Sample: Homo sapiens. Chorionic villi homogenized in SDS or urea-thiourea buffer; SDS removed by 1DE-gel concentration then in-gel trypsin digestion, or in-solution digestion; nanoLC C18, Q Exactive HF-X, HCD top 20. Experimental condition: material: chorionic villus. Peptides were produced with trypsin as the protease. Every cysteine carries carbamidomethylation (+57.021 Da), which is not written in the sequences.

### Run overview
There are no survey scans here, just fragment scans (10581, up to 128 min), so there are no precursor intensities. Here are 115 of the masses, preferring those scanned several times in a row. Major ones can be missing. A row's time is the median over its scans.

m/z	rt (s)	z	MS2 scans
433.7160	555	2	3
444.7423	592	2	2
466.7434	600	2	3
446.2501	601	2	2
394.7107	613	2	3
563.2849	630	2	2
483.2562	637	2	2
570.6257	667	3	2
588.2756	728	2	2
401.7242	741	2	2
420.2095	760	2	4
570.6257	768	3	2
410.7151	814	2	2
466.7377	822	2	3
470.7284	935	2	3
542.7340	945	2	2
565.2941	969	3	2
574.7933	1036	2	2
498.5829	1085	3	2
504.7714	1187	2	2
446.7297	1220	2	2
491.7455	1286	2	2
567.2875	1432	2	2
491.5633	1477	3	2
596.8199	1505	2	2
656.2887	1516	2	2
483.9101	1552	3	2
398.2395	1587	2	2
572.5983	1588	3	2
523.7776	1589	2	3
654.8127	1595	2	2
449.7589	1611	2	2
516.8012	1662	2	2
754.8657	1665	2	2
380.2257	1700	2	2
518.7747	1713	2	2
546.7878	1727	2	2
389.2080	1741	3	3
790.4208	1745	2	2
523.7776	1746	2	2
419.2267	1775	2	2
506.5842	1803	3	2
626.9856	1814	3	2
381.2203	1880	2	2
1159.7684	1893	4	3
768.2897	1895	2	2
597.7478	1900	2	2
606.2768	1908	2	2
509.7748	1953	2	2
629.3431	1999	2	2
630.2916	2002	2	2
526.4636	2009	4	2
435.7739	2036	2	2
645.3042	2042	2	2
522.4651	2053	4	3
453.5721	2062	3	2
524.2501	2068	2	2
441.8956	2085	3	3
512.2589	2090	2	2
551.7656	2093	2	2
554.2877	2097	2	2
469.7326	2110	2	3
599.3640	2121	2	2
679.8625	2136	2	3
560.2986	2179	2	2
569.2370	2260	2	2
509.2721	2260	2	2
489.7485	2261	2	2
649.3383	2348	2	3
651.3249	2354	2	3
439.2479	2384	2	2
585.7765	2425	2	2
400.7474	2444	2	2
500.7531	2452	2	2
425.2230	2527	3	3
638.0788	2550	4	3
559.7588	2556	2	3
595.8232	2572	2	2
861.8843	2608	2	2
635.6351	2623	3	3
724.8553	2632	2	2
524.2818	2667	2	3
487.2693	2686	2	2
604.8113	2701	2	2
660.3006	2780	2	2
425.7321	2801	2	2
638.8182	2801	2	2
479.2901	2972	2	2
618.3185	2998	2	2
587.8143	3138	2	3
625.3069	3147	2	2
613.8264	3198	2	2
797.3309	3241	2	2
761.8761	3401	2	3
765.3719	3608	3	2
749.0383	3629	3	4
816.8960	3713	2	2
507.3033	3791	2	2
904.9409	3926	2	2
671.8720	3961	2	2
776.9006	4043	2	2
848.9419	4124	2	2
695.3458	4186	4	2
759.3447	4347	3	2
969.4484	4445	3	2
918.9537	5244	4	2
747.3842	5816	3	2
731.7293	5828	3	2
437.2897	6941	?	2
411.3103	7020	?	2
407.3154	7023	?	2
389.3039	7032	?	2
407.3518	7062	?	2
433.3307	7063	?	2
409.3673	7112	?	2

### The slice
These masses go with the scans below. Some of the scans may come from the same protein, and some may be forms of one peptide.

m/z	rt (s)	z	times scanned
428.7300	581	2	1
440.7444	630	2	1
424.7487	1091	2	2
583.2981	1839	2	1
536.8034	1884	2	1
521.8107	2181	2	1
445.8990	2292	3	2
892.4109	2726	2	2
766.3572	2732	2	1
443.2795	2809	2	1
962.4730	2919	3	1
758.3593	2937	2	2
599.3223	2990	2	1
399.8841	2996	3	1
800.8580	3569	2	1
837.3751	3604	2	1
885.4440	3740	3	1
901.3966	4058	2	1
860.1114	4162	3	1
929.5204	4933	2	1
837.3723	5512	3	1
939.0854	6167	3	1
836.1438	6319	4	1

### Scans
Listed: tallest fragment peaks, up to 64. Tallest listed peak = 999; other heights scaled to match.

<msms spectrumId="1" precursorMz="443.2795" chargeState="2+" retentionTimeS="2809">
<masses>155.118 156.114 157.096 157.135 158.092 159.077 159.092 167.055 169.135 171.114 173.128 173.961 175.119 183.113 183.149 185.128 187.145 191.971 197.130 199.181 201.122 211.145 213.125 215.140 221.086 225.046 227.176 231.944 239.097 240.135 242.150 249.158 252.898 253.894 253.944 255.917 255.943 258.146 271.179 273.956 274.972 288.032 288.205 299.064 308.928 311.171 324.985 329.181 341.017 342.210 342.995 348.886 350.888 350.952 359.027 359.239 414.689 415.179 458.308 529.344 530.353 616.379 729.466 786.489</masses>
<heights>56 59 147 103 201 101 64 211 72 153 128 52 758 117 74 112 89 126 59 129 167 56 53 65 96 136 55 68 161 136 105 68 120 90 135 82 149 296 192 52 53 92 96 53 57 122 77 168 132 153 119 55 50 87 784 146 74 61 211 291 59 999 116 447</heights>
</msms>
Peak identities:
175.119 y1
288.205 y2
359.239 y3
458.308 y4
529.344 y5
616.379 y6
729.466 y7
786.489 y8
157.096 b2
158.092 y1-NH3
271.179 y2-NH3
342.210 y3-NH3
240.135 internal GIS-H2O
242.150 internal AVA
258.146 internal GIS
329.181 internal GISA
Peptide candidates:
1. VGISAVALR	high

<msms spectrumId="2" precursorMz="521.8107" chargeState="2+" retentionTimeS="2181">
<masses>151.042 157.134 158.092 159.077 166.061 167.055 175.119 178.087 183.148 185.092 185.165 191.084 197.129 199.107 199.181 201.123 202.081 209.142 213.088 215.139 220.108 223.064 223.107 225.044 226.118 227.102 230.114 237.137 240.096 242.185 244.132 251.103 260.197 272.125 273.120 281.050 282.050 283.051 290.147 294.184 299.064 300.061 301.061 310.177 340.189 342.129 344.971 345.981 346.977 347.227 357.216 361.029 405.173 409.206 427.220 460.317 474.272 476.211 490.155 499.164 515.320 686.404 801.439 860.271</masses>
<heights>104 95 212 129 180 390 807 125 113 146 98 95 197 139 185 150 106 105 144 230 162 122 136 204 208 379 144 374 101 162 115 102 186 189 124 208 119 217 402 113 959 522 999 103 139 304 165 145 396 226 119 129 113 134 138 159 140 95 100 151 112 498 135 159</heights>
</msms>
Peak identities:
260.197 y2
347.227 y3
460.317 y4
686.404 y6
801.439 y7
242.185 b2
357.216 b3
340.189 b3-NH3
Peptide candidates:
1. LKDPELSLK	fairly high

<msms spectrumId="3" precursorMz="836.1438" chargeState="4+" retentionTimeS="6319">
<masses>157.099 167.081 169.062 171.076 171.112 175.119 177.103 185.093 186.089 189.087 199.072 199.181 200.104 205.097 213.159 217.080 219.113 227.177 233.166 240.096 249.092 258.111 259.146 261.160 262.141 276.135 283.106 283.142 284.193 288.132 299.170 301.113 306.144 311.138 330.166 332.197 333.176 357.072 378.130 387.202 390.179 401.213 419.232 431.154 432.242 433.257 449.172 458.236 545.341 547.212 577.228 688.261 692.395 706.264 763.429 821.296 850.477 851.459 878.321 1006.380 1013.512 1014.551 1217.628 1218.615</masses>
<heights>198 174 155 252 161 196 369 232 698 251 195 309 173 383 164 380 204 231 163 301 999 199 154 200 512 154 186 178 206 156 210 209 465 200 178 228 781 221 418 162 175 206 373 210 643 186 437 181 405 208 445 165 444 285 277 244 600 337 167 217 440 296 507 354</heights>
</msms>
Peak identities:
262.141 y2
333.176 y3
432.242 y4
692.395 y6
763.429 y7
850.477 y8
1013.512 y9
1217.628 y11
249.092 b2
378.130 b3
449.172 b4
577.228 b5
706.264 b6
821.296 b7
878.321 b8
1006.380 b9
185.093 b2-CH4SO
431.154 b4-H2O
688.261 b6-H2O
171.076 internal ST-H2O
171.112 internal IG
177.103 internal FG-CO
186.089 internal GQ
189.087 internal ST
199.072 internal SE-H2O
199.181 internal LI-CO
200.104 internal AQ
205.097 internal FG
213.159 internal LV
217.080 internal SE
219.113 internal AF
227.177 internal LI
233.166 internal FL-CO
261.160 internal FL
276.135 internal QF
283.142 internal FY-CO
288.132 internal SAF-H2O
299.170 internal IGQ
301.113 internal DGQ
306.144 internal SAF
311.138 internal FY
330.166 internal SEL
332.197 internal AFL
390.179 internal GQFG
419.232 internal SAFL
Peptide candidates:
1. M(ox)TEAQEDGQSTSELIGQFGVGFYSAFLVADK	high

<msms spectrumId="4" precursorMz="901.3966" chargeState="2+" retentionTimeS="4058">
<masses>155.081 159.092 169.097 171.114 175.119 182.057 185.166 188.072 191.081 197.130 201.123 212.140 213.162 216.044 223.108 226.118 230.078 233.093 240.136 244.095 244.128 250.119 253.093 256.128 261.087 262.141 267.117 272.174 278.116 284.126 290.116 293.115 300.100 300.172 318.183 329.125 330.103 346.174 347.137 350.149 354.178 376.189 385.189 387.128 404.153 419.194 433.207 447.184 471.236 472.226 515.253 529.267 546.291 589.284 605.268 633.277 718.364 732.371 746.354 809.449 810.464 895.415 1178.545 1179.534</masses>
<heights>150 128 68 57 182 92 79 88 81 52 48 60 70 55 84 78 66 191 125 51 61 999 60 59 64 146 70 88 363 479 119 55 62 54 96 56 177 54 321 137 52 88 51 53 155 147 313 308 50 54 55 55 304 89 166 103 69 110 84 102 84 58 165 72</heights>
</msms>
Peak identities: nothing assigned
Peptide candidates: no reliable match

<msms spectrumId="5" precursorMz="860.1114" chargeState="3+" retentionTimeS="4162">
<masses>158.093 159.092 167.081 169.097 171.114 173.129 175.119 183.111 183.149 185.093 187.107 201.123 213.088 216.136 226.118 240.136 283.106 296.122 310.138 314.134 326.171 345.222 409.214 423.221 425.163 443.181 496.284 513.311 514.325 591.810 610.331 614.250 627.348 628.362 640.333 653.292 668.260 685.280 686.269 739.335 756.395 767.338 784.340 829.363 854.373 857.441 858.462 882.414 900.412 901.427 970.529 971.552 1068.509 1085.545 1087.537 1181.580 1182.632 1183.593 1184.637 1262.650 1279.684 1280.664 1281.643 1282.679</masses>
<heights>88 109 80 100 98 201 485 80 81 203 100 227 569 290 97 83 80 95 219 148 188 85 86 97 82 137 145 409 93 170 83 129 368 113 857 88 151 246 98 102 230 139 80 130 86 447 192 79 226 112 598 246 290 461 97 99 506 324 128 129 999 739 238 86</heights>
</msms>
Peak identities:
175.119 y1
345.222 y3
513.311 y5
627.348 y6
756.395 y7
857.441 y8
970.529 y9
1085.545 y10
1182.632 y11
591.810 y11^2
1279.684 y12
640.333 y12^2
1181.580 y23^2
216.136 b2
829.363 b8
900.412 b9
158.093 y1-NH3
496.284 y5-NH3
610.331 y6-NH3
1262.650 y12-NH3
1068.509 b11-H2O
1280.664 b13-H2O
1281.643 b13-NH3
169.097 internal PA
173.129 internal SL-CO
183.111 internal SL-H2O
187.107 internal VS
201.123 internal SL
226.118 internal PAG
296.122 internal PDT-H2O
310.138 internal PPD
314.134 internal PDT
326.171 internal PDL
423.221 internal PPDL
Peptide candidates:
1. SKPDTEGNAVSLVPPDLTENPAGLR via the M+1 peak	high

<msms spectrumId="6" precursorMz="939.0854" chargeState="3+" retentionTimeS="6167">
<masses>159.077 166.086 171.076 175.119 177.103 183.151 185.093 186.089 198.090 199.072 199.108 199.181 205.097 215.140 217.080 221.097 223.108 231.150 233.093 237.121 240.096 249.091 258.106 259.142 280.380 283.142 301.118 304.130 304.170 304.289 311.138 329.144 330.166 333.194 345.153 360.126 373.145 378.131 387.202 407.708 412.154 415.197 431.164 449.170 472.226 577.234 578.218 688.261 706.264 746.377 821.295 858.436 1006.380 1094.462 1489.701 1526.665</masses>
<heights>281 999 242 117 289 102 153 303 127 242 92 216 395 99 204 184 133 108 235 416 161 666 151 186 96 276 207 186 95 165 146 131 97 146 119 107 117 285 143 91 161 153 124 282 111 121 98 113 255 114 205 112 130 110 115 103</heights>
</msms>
Against scan 3, the neutral mass is about 526.31 Da lighter. The peaks in common include scan 3's b2, b3, b4, b5, b6, b7 and b9. Moved by the same mass: scan 3's y6 to 166.086 (y1 here), y7 to 237.121 (y2 here).
Peak identities:
166.086 y1
237.121 y2
249.091 b2
378.131 b3
449.170 b4
577.234 b5
706.264 b6
821.295 b7
1006.380 b9
185.093 b2-CH4SO
360.126 b3-H2O
431.164 b4-H2O
688.261 b6-H2O
221.097 a2
329.144 internal EAQ
330.166 internal SEL
Peptide candidates:
1. M(ox)TEAQEDGQSTSELIGQFGVGFYSAF	fairly high

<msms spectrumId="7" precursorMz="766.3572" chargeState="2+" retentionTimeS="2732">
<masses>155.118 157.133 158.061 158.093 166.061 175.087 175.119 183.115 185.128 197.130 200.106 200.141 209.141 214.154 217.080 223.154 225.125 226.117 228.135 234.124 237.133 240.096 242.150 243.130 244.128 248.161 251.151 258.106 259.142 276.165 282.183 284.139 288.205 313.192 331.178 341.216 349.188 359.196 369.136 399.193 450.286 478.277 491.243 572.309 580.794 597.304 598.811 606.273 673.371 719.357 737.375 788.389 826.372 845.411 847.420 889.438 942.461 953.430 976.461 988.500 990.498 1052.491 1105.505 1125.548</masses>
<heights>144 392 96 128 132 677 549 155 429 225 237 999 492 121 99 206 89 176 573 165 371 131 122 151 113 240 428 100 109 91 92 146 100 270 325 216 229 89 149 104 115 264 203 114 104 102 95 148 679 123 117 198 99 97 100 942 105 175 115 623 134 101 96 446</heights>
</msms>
Peak identities: nothing assigned
Peptide candidates: not identified

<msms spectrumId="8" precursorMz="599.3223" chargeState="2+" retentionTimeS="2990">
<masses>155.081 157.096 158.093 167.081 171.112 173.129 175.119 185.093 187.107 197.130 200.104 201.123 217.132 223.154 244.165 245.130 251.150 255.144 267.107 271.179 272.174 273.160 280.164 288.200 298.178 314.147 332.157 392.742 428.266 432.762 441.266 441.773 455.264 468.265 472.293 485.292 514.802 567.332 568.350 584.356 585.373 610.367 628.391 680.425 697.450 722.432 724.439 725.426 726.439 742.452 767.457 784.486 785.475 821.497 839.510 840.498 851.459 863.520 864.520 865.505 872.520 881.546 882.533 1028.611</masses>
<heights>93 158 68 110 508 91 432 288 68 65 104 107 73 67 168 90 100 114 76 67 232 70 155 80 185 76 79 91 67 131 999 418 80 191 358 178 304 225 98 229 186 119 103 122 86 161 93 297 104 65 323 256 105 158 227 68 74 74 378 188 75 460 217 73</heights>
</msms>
Peak identities:
175.119 y1
288.200 y2
472.293 y4
585.373 y5
722.432 y6
851.459 y7
200.104 b3
158.093 y1-NH3
271.179 y2-NH3
455.264 y4-NH3
568.350 y5-NH3
Peptide candidates:
1. AGAFEHLPSLR	high

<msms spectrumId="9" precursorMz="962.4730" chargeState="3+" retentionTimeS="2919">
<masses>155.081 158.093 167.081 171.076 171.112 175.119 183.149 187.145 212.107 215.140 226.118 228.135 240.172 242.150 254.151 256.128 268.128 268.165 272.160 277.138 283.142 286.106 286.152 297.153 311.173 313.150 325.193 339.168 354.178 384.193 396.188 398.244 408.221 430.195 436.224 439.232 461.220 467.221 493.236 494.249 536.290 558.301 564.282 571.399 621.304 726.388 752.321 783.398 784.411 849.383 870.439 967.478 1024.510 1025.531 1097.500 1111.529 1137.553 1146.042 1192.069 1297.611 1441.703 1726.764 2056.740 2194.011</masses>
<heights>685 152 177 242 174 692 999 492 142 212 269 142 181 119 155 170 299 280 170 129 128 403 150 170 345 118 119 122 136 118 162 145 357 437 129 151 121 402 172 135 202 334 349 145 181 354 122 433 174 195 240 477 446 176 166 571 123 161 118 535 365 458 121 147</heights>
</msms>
Peak identities:
175.119 y1
558.301 y6
726.388 y8
783.398 y9
870.439 y10
967.478 y11
1024.510 y12
1111.529 y13
1297.611 y15
171.112 b2
272.160 b3
158.093 y1-NH3
286.152 y3-NH3
254.151 b3-H2O
311.173 b4-H2O
408.221 b5-H2O
226.118 internal GPA
256.128 internal TGP
268.128 internal P(ox)GP
268.165 internal GPI
297.153 internal PAGA
313.150 internal AGAP(ox)
396.188 internal P(ox)GPAG
430.195 internal DKGE
467.221 internal P(ox)GPAGA
Peptide candidates:
1. GLTGPIGP(ox)P(ox)GPAGAP(ox)GDKGESGPSGPAGPTGAR	very low
2. GLTGPIGPP(ox)GP(ox)AGAP(ox)GDKGESGPSGPAGPTGAR	very low
3. GLTGP(ox)IGPP(ox)GPAGAP(ox)GDKGESGPSGPAGPTGAR	very low
Too few site-determining ions to place the modification firmly.

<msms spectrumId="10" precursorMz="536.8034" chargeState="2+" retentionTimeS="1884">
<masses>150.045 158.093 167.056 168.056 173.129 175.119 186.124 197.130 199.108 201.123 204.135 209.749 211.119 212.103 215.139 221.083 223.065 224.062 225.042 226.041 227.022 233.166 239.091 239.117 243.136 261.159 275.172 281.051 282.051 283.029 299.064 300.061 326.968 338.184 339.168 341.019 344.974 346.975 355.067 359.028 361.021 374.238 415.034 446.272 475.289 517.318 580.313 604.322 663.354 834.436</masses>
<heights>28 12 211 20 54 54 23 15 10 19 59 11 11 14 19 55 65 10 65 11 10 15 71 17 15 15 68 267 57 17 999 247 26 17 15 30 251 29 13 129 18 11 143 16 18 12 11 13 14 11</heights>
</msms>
Peak identities:
204.135 y2
275.172 y3
374.238 y4
475.289 y5
186.124 y2-H2O
239.117 b2-H2O
338.184 b3-H2O
339.168 b3-NH3
580.313 b5-H2O
Peptide candidates:
1. QQVLETVAGK	fairly high

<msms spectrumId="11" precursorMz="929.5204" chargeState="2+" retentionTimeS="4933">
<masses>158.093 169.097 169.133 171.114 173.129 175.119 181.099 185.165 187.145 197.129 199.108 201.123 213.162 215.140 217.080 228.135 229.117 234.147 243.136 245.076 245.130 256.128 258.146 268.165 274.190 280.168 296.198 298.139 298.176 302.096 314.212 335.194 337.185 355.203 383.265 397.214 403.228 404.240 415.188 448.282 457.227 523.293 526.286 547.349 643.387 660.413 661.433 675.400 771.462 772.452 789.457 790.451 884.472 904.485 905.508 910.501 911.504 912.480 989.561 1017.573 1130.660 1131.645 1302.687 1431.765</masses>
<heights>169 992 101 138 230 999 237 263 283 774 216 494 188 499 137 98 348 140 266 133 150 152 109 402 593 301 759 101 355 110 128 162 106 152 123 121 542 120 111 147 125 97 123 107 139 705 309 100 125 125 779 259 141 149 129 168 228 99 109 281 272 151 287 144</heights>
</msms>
Peak identities:
175.119 y1
660.413 y5
789.457 y6
904.485 y7
1017.573 y8
1130.660 y9
1302.687 y11
1431.765 y12
215.140 b2
314.212 b3
158.093 y1-NH3
643.387 y5-NH3
771.462 y6-H2O
197.129 b2-H2O
296.198 b3-H2O
187.145 a2
302.096 internal EGD
457.227 internal DILD
Peptide candidates:
1. LTVLEGDILDEPFLKR	high

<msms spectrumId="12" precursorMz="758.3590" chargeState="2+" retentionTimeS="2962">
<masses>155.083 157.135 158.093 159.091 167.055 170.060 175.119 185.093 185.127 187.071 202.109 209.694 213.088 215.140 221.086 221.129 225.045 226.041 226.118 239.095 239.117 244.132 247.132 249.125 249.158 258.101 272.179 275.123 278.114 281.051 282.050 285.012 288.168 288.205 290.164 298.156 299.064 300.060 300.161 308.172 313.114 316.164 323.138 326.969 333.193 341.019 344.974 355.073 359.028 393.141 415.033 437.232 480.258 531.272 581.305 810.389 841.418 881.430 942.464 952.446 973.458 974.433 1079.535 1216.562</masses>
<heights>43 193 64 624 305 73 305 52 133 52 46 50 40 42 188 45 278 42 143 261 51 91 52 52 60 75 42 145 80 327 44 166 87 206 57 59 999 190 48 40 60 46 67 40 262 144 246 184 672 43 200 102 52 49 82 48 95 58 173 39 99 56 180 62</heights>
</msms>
Peak identities:
333.193 y2
480.258 y3
581.305 y4
810.389 y6
973.458 y7
1216.562 y9
185.127 b2
300.161 b3
316.164 y2-NH3
157.135 a2
159.091 imm W
Peptide candidates:
1. IADDKYNDTFWK	high

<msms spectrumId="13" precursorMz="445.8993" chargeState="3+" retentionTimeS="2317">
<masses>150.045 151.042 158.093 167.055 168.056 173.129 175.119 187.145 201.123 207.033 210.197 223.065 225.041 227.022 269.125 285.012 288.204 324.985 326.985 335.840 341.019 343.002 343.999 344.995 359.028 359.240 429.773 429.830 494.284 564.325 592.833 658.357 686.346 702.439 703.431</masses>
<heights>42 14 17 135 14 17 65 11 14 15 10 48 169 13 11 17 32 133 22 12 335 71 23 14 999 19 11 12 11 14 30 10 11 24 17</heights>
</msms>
Peak identities:
175.119 y1
359.240 y3
702.439 y6
429.773 y7^2
494.284 y8^2
158.093 y1-NH3
Peptide candidates:
1. SGGM(ox)ERPFVLAR	fairly high

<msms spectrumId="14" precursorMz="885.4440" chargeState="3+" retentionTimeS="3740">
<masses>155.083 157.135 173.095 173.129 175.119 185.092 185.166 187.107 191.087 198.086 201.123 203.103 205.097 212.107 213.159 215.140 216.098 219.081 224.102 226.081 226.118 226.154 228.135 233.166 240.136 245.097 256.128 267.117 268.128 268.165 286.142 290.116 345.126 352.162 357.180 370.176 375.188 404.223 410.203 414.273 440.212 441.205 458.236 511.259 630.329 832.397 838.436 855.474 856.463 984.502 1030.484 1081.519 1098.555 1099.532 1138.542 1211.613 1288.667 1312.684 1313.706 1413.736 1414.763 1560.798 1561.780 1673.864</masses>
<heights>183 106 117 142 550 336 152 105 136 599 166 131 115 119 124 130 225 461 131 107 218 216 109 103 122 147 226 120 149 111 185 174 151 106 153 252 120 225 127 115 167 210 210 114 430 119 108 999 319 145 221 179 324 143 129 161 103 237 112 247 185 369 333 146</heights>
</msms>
Peak identities:
175.119 y1
404.223 y3
630.329 y5
855.474 y7
984.502 y8
1098.555 y9
1312.684 y11
1413.736 y12
1560.798 y13
1673.864 y14
216.098 b3
838.436 y7-NH3
1081.519 y9-NH3
198.086 b3-H2O
345.126 b4-H2O
290.116 internal AM(ox)A
375.188 internal ATTT
Peptide candidates:
1. GSAM(ox)AATTTTAIFTTLNEPKPETQR via the M+1 peak	fairly high

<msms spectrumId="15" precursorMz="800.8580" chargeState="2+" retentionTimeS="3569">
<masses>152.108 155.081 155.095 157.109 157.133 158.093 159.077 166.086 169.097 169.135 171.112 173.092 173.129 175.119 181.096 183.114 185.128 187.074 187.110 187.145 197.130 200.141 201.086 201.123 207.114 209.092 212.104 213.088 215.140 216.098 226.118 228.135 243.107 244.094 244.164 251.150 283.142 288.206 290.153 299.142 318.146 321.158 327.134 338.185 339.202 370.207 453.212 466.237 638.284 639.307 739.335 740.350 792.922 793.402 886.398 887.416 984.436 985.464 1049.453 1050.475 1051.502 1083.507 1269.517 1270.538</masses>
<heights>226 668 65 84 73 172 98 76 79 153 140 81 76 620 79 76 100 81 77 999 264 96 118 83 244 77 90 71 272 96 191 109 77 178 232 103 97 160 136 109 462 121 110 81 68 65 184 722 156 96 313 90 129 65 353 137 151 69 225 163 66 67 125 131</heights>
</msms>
Peak identities:
175.119 y1
338.185 y2
466.237 y4
638.284 y6
739.335 y7
886.398 y8
1049.453 y9
158.093 y1-NH3
321.158 y2-NH3
207.114 a2
Peptide candidates:
1. AYPGYYFTGDGAYR	high

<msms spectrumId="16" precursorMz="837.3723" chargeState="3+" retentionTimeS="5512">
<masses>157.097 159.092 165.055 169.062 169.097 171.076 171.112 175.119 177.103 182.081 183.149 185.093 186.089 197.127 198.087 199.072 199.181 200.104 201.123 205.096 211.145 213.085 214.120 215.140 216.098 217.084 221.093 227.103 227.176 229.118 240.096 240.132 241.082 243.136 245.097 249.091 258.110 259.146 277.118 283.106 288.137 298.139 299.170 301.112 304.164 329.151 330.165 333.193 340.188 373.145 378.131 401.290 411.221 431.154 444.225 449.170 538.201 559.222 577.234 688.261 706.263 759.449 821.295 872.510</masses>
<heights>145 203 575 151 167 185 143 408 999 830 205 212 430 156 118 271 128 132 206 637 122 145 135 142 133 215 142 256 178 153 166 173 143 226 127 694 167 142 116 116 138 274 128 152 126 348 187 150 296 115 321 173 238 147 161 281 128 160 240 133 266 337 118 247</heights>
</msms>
Relative to scan 6, the neutral mass is about 305.14 Da lighter. The peaks in common include scan 6's b2, b3, b4, b5, b6 and b7.
Peak identities:
182.081 y1
329.151 y2
249.091 b2
378.131 b3
449.170 b4
577.234 b5
706.263 b6
821.295 b7
185.093 b2-CH4SO
431.154 b4-H2O
559.222 b5-H2O
688.261 b6-H2O
221.093 a2
214.120 internal GVG
299.170 internal IGQ
301.112 internal DGQ
304.164 internal FGV
330.165 internal SEL
Peptide candidates:
1. M(ox)TEAQEDGQSTSELIGQFGVGFY	fairly high

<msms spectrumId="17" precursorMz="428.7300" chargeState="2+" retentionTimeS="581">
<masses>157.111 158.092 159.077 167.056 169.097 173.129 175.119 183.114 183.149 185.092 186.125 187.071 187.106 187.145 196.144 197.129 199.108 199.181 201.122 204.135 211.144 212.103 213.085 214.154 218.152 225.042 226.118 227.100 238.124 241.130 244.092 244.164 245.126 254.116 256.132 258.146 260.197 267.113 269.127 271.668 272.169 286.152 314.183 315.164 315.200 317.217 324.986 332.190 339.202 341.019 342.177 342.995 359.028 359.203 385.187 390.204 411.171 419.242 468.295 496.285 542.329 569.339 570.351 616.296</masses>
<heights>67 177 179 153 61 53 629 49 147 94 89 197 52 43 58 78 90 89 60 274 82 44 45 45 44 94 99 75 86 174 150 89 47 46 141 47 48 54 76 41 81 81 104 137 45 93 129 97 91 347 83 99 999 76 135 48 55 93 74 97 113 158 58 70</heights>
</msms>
Peak identities:
204.135 y2
332.190 y3
542.329 y5
271.668 y5^2
187.071 b2
244.092 b3
186.125 y2-H2O
187.106 y2-NH3
314.183 y3-H2O
315.164 y3-NH3
159.077 a2
Peptide candidates:
1. GEGAPIQGK	high

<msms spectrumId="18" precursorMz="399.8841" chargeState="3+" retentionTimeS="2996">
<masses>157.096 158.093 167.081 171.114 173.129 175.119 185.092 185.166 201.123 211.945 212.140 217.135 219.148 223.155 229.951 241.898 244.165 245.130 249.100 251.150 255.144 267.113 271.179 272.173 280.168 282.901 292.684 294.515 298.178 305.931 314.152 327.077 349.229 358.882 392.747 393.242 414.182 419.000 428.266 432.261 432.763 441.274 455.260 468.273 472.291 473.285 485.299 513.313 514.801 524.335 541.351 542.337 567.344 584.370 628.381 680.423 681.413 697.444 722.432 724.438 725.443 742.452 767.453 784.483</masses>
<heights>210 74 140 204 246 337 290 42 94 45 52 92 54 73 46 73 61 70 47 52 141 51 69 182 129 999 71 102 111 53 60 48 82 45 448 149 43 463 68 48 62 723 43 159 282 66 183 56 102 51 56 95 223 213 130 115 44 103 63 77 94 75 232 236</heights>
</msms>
Peak identities:
175.119 y1
472.291 y4
158.093 y1-NH3
271.179 y2-NH3
455.260 y4-NH3
Peptide candidates:
1. ADQPRSAPSLR	low
2. AGAFEHLPSLR	very low
More than one peptide fits the precursor and some of the fragments.

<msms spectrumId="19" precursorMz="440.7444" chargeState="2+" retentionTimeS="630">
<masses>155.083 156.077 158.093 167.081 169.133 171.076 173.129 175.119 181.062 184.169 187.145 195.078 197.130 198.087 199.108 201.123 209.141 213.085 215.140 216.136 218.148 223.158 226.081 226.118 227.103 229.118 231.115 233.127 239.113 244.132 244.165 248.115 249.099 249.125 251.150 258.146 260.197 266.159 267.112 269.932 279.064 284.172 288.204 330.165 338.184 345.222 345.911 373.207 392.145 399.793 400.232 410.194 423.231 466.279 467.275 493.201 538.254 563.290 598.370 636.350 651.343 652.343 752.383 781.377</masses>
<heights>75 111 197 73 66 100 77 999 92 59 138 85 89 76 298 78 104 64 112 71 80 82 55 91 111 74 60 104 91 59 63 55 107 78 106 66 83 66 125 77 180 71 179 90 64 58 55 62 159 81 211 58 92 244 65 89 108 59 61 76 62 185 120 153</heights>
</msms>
Peak identities:
260.197 y2
423.231 y3
538.254 y4
651.343 y5
752.383 y6
Peptide candidates:
1. KTLDM(diox)IK	low

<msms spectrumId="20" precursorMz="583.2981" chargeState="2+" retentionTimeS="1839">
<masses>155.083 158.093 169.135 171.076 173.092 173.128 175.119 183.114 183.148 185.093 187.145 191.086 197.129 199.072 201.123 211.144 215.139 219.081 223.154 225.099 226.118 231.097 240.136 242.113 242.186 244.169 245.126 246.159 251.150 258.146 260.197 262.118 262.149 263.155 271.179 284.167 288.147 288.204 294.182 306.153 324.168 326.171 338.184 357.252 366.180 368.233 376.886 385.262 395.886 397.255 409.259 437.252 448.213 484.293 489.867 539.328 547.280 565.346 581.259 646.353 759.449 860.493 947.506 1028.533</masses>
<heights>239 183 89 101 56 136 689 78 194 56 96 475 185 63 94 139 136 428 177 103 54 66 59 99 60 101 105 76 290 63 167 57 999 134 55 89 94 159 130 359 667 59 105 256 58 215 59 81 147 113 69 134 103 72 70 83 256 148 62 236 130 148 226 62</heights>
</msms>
Peak identities:
175.119 y1
262.149 y2
448.213 y4
547.280 y5
646.353 y6
759.449 y7
860.493 y8
947.506 y9
219.081 b2
158.093 y1-NH3
245.126 y2-NH3
155.083 b2-CH4SO
242.113 b3-CH4SO
191.086 a2
Peptide candidates:
1. M(ox)ASTLVVADSR	high

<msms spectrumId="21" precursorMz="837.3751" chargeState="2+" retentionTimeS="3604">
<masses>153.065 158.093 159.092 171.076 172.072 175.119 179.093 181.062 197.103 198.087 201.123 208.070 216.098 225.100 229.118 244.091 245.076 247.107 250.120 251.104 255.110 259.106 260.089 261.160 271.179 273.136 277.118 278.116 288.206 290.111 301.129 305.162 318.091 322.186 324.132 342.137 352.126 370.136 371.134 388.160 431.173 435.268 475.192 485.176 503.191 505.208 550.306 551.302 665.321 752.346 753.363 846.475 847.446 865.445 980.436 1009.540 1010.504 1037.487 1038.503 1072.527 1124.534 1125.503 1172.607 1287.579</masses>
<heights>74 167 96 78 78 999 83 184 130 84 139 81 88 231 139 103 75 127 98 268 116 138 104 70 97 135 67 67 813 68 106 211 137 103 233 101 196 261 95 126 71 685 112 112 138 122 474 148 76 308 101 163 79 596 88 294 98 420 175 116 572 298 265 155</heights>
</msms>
Peak identities:
175.119 y1
322.186 y2
435.268 y3
550.306 y4
665.321 y5
752.346 y6
865.445 y7
1037.487 y9
1124.534 y10
1287.579 y11
216.098 b3
158.093 y1-NH3
305.162 y2-NH3
847.446 y7-H2O
198.087 b3-H2O
255.110 b4-H2O
370.136 b5-NH3
172.072 internal GN
201.123 internal IS
229.118 internal DI
251.104 internal YS
260.089 internal SGD
261.160 internal LF
318.091 internal SDD
431.173 internal DISD
Peptide candidates:
1. AGSGNYSGDISDDLFR	high

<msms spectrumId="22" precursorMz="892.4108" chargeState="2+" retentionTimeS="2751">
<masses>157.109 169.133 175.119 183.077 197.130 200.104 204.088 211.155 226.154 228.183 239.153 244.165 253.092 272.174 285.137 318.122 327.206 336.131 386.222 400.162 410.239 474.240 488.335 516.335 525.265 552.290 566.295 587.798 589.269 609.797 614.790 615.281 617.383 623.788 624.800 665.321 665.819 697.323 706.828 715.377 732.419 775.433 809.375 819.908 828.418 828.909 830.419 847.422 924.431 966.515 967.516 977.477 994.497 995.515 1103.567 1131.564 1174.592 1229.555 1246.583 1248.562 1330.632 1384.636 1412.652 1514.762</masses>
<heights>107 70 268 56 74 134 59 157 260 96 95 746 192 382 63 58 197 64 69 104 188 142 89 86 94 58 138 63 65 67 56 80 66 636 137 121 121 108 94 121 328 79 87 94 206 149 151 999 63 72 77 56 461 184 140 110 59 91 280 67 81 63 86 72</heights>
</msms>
Peak identities:
244.165 y2
516.335 b4
617.383 b5
847.422 b7
994.497 b8
1131.564 b9
1246.583 b10
623.788 b10^2
697.323 b11^2
226.154 y2-H2O
474.240 y4-CH4SO
239.153 b2-NH3
386.222 b3-NH3
715.377 b6-NH3
830.419 b7-NH3
977.477 b8-NH3
1229.555 b10-NH3
614.790 b10-H2O^2
615.281 b10-NH3^2
228.183 a2
488.335 a4
1103.567 a9
253.092 internal HD
285.137 internal FH
400.162 internal DFH
Peptide candidates:
1. RVFITDDFHDM(ox)M(ox)PK	high

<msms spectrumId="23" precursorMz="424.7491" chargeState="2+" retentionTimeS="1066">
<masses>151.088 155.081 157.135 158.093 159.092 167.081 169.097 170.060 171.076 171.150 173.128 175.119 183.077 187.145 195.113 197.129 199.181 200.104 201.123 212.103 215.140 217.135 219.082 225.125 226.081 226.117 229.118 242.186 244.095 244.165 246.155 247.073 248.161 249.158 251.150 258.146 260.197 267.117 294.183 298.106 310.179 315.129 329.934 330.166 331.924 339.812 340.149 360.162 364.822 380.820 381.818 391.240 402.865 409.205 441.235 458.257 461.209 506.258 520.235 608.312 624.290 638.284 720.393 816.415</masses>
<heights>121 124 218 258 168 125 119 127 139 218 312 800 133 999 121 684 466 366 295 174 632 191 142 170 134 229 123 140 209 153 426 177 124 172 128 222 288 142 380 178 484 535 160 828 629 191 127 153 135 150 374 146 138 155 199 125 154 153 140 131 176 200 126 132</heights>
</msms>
Peak identities:
260.197 y2
391.240 y3
506.258 y4
310.179 y5^2
720.393 y6
458.257 b4
242.186 y2-H2O
441.235 b4-NH3
Peptide candidates:
1. KTLDMIK	fairly high

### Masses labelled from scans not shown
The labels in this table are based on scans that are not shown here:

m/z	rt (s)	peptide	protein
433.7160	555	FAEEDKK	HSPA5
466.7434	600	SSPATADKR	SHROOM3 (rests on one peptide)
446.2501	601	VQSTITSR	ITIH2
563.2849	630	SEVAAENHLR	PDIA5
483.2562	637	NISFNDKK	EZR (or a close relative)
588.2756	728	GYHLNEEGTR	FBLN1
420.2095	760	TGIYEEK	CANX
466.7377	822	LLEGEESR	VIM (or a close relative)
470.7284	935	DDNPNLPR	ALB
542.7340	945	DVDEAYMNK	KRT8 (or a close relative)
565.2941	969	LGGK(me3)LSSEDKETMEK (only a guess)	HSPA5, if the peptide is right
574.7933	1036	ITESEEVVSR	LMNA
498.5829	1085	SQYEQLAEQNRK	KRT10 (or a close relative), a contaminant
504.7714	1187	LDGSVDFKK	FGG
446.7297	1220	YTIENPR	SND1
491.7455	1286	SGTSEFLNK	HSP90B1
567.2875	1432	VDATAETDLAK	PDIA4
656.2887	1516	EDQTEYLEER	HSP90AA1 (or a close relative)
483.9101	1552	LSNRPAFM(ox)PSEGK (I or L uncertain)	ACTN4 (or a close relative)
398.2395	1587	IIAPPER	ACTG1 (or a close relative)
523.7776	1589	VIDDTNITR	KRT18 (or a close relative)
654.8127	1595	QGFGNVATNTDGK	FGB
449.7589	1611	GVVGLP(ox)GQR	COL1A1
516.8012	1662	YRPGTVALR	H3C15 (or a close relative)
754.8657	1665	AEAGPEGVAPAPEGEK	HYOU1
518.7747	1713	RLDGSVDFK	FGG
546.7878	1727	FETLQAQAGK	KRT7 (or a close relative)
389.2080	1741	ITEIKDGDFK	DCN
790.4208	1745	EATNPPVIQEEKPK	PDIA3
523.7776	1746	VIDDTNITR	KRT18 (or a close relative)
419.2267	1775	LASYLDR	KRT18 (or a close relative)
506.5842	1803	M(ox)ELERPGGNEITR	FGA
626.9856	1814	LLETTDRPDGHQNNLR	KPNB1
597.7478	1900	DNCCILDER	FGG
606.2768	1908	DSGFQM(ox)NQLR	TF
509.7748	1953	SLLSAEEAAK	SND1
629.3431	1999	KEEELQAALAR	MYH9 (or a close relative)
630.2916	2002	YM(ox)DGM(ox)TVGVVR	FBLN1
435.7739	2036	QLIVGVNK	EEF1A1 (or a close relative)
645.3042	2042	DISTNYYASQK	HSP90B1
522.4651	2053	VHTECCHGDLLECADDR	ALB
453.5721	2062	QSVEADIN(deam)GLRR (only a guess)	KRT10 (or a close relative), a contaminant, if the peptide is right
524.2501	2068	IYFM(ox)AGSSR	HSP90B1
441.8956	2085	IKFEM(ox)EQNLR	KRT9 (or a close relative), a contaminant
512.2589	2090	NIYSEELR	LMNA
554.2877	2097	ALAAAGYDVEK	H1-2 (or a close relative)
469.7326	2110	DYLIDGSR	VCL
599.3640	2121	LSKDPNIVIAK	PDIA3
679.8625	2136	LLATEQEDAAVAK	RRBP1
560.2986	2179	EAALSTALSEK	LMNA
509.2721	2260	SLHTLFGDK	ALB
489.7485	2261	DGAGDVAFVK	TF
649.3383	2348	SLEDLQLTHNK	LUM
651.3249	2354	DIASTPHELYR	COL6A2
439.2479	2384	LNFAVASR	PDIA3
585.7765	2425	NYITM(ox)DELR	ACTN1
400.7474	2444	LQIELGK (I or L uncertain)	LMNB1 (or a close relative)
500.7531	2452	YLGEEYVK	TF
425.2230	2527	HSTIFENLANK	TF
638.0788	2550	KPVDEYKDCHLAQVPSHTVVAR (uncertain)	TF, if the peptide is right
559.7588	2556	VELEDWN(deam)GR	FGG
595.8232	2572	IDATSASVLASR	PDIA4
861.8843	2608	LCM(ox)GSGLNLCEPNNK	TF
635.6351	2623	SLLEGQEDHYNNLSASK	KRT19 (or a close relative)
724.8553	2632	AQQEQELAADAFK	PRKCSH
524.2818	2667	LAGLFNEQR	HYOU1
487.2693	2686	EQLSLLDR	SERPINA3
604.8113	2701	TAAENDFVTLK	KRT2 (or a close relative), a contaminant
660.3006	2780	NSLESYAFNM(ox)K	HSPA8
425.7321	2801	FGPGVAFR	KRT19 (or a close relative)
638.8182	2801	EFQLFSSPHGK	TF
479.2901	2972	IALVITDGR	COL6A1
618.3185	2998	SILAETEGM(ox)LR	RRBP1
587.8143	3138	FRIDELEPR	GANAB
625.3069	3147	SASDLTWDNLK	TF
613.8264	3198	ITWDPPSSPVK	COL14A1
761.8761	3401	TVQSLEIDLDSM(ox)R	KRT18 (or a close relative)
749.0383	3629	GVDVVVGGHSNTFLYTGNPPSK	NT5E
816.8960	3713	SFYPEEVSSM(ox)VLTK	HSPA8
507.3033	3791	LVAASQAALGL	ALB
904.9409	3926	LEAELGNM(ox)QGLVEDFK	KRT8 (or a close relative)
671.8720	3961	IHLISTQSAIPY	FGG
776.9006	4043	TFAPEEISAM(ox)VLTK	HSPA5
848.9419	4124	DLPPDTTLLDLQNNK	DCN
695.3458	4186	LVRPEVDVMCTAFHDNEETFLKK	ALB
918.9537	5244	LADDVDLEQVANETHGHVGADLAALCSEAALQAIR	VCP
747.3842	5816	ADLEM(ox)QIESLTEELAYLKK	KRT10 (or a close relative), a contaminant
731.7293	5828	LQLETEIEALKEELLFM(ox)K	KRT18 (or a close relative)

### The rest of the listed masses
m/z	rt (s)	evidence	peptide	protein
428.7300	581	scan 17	GEGAPIQGK	RRBP1
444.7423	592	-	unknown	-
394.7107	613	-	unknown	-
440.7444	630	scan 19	KTLDM(diox)IK (only a guess)	HSP90B1 (or a close relative), if the peptide is right
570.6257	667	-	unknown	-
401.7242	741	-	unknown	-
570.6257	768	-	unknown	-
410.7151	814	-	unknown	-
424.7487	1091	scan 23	KTLDMIK	HSP90B1 (or a close relative)
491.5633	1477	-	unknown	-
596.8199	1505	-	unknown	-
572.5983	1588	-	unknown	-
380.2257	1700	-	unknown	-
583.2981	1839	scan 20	M(ox)ASTLVVADSR	FLT1
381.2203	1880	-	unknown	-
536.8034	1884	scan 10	QQVLETVAGK	FLT1
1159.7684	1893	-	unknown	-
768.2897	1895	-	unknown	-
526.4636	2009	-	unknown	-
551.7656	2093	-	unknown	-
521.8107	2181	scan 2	LKDPELSLK	FLT1
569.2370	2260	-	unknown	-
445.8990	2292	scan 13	SGGM(ox)ERPFVLAR	GANAB
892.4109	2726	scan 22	RVFITDDFHDM(ox)M(ox)PK	HSP90B1
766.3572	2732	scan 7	unknown	-
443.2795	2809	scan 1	VGISAVALR	PAPPA2
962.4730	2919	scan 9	GLTGPIGP(ox)P(ox)GPAGAP(ox)GDKGESGPSGPAGPTGAR (only a guess)	COL1A1, if the peptide is right
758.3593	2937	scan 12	IADDKYNDTFWK	HSP90B1
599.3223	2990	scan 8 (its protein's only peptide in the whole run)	AGAFEHLPSLR	TPBG (rests on one peptide)
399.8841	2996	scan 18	ADQPRSAPSLR (only a guess)	-
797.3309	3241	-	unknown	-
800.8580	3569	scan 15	AYPGYYFTGDGAYR	ACSS1
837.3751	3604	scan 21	AGSGNYSGDISDDLFR	CYP11A1
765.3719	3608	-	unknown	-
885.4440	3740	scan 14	GSAM(ox)AATTTTAIFTTLNEPKPETQR via the M+1 peak	PAPPA2
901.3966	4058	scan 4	unknown	-
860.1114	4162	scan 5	SKPDTEGNAVSLVPPDLTENPAGLR via the M+1 peak	PAPPA2
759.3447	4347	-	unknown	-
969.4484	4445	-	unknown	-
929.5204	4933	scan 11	LTVLEGDILDEPFLKR	HSD3B1 (or a close relative)
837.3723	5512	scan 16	M(ox)TEAQEDGQSTSELIGQFGVGFY	HSP90B1
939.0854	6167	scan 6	M(ox)TEAQEDGQSTSELIGQFGVGFYSAF	HSP90B1
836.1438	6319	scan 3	M(ox)TEAQEDGQSTSELIGQFGVGFYSAFLVADK	HSP90B1
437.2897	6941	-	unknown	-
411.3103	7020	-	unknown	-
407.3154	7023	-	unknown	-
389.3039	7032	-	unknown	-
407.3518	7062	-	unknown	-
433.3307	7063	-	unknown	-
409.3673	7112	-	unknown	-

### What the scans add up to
- Scans 1, 5 and 14: 3 peptides of Pappalysin-2 (PAPPA2, Q9BXP8). These scans cover residues 95-119, 165-189 and 1350-1358 of its 1791 residues.
- Scans 2, 10 and 20: 3 peptides of Vascular endothelial growth factor receptor 1 (FLT1, P17948). These scans cover residues 29-37, 341-350 and 518-528 of its 1338 residues.
- Scans 3, 6, 12, 16, 22 and 23: 6 peptides of Endoplasmin (HSP90B1, P14625). These scans cover residues 178-208, 415-428, 467-473 and 475-486 of its 803 residues. 1 of the peptides could also come from a close relative. Scan 19 may belong here too.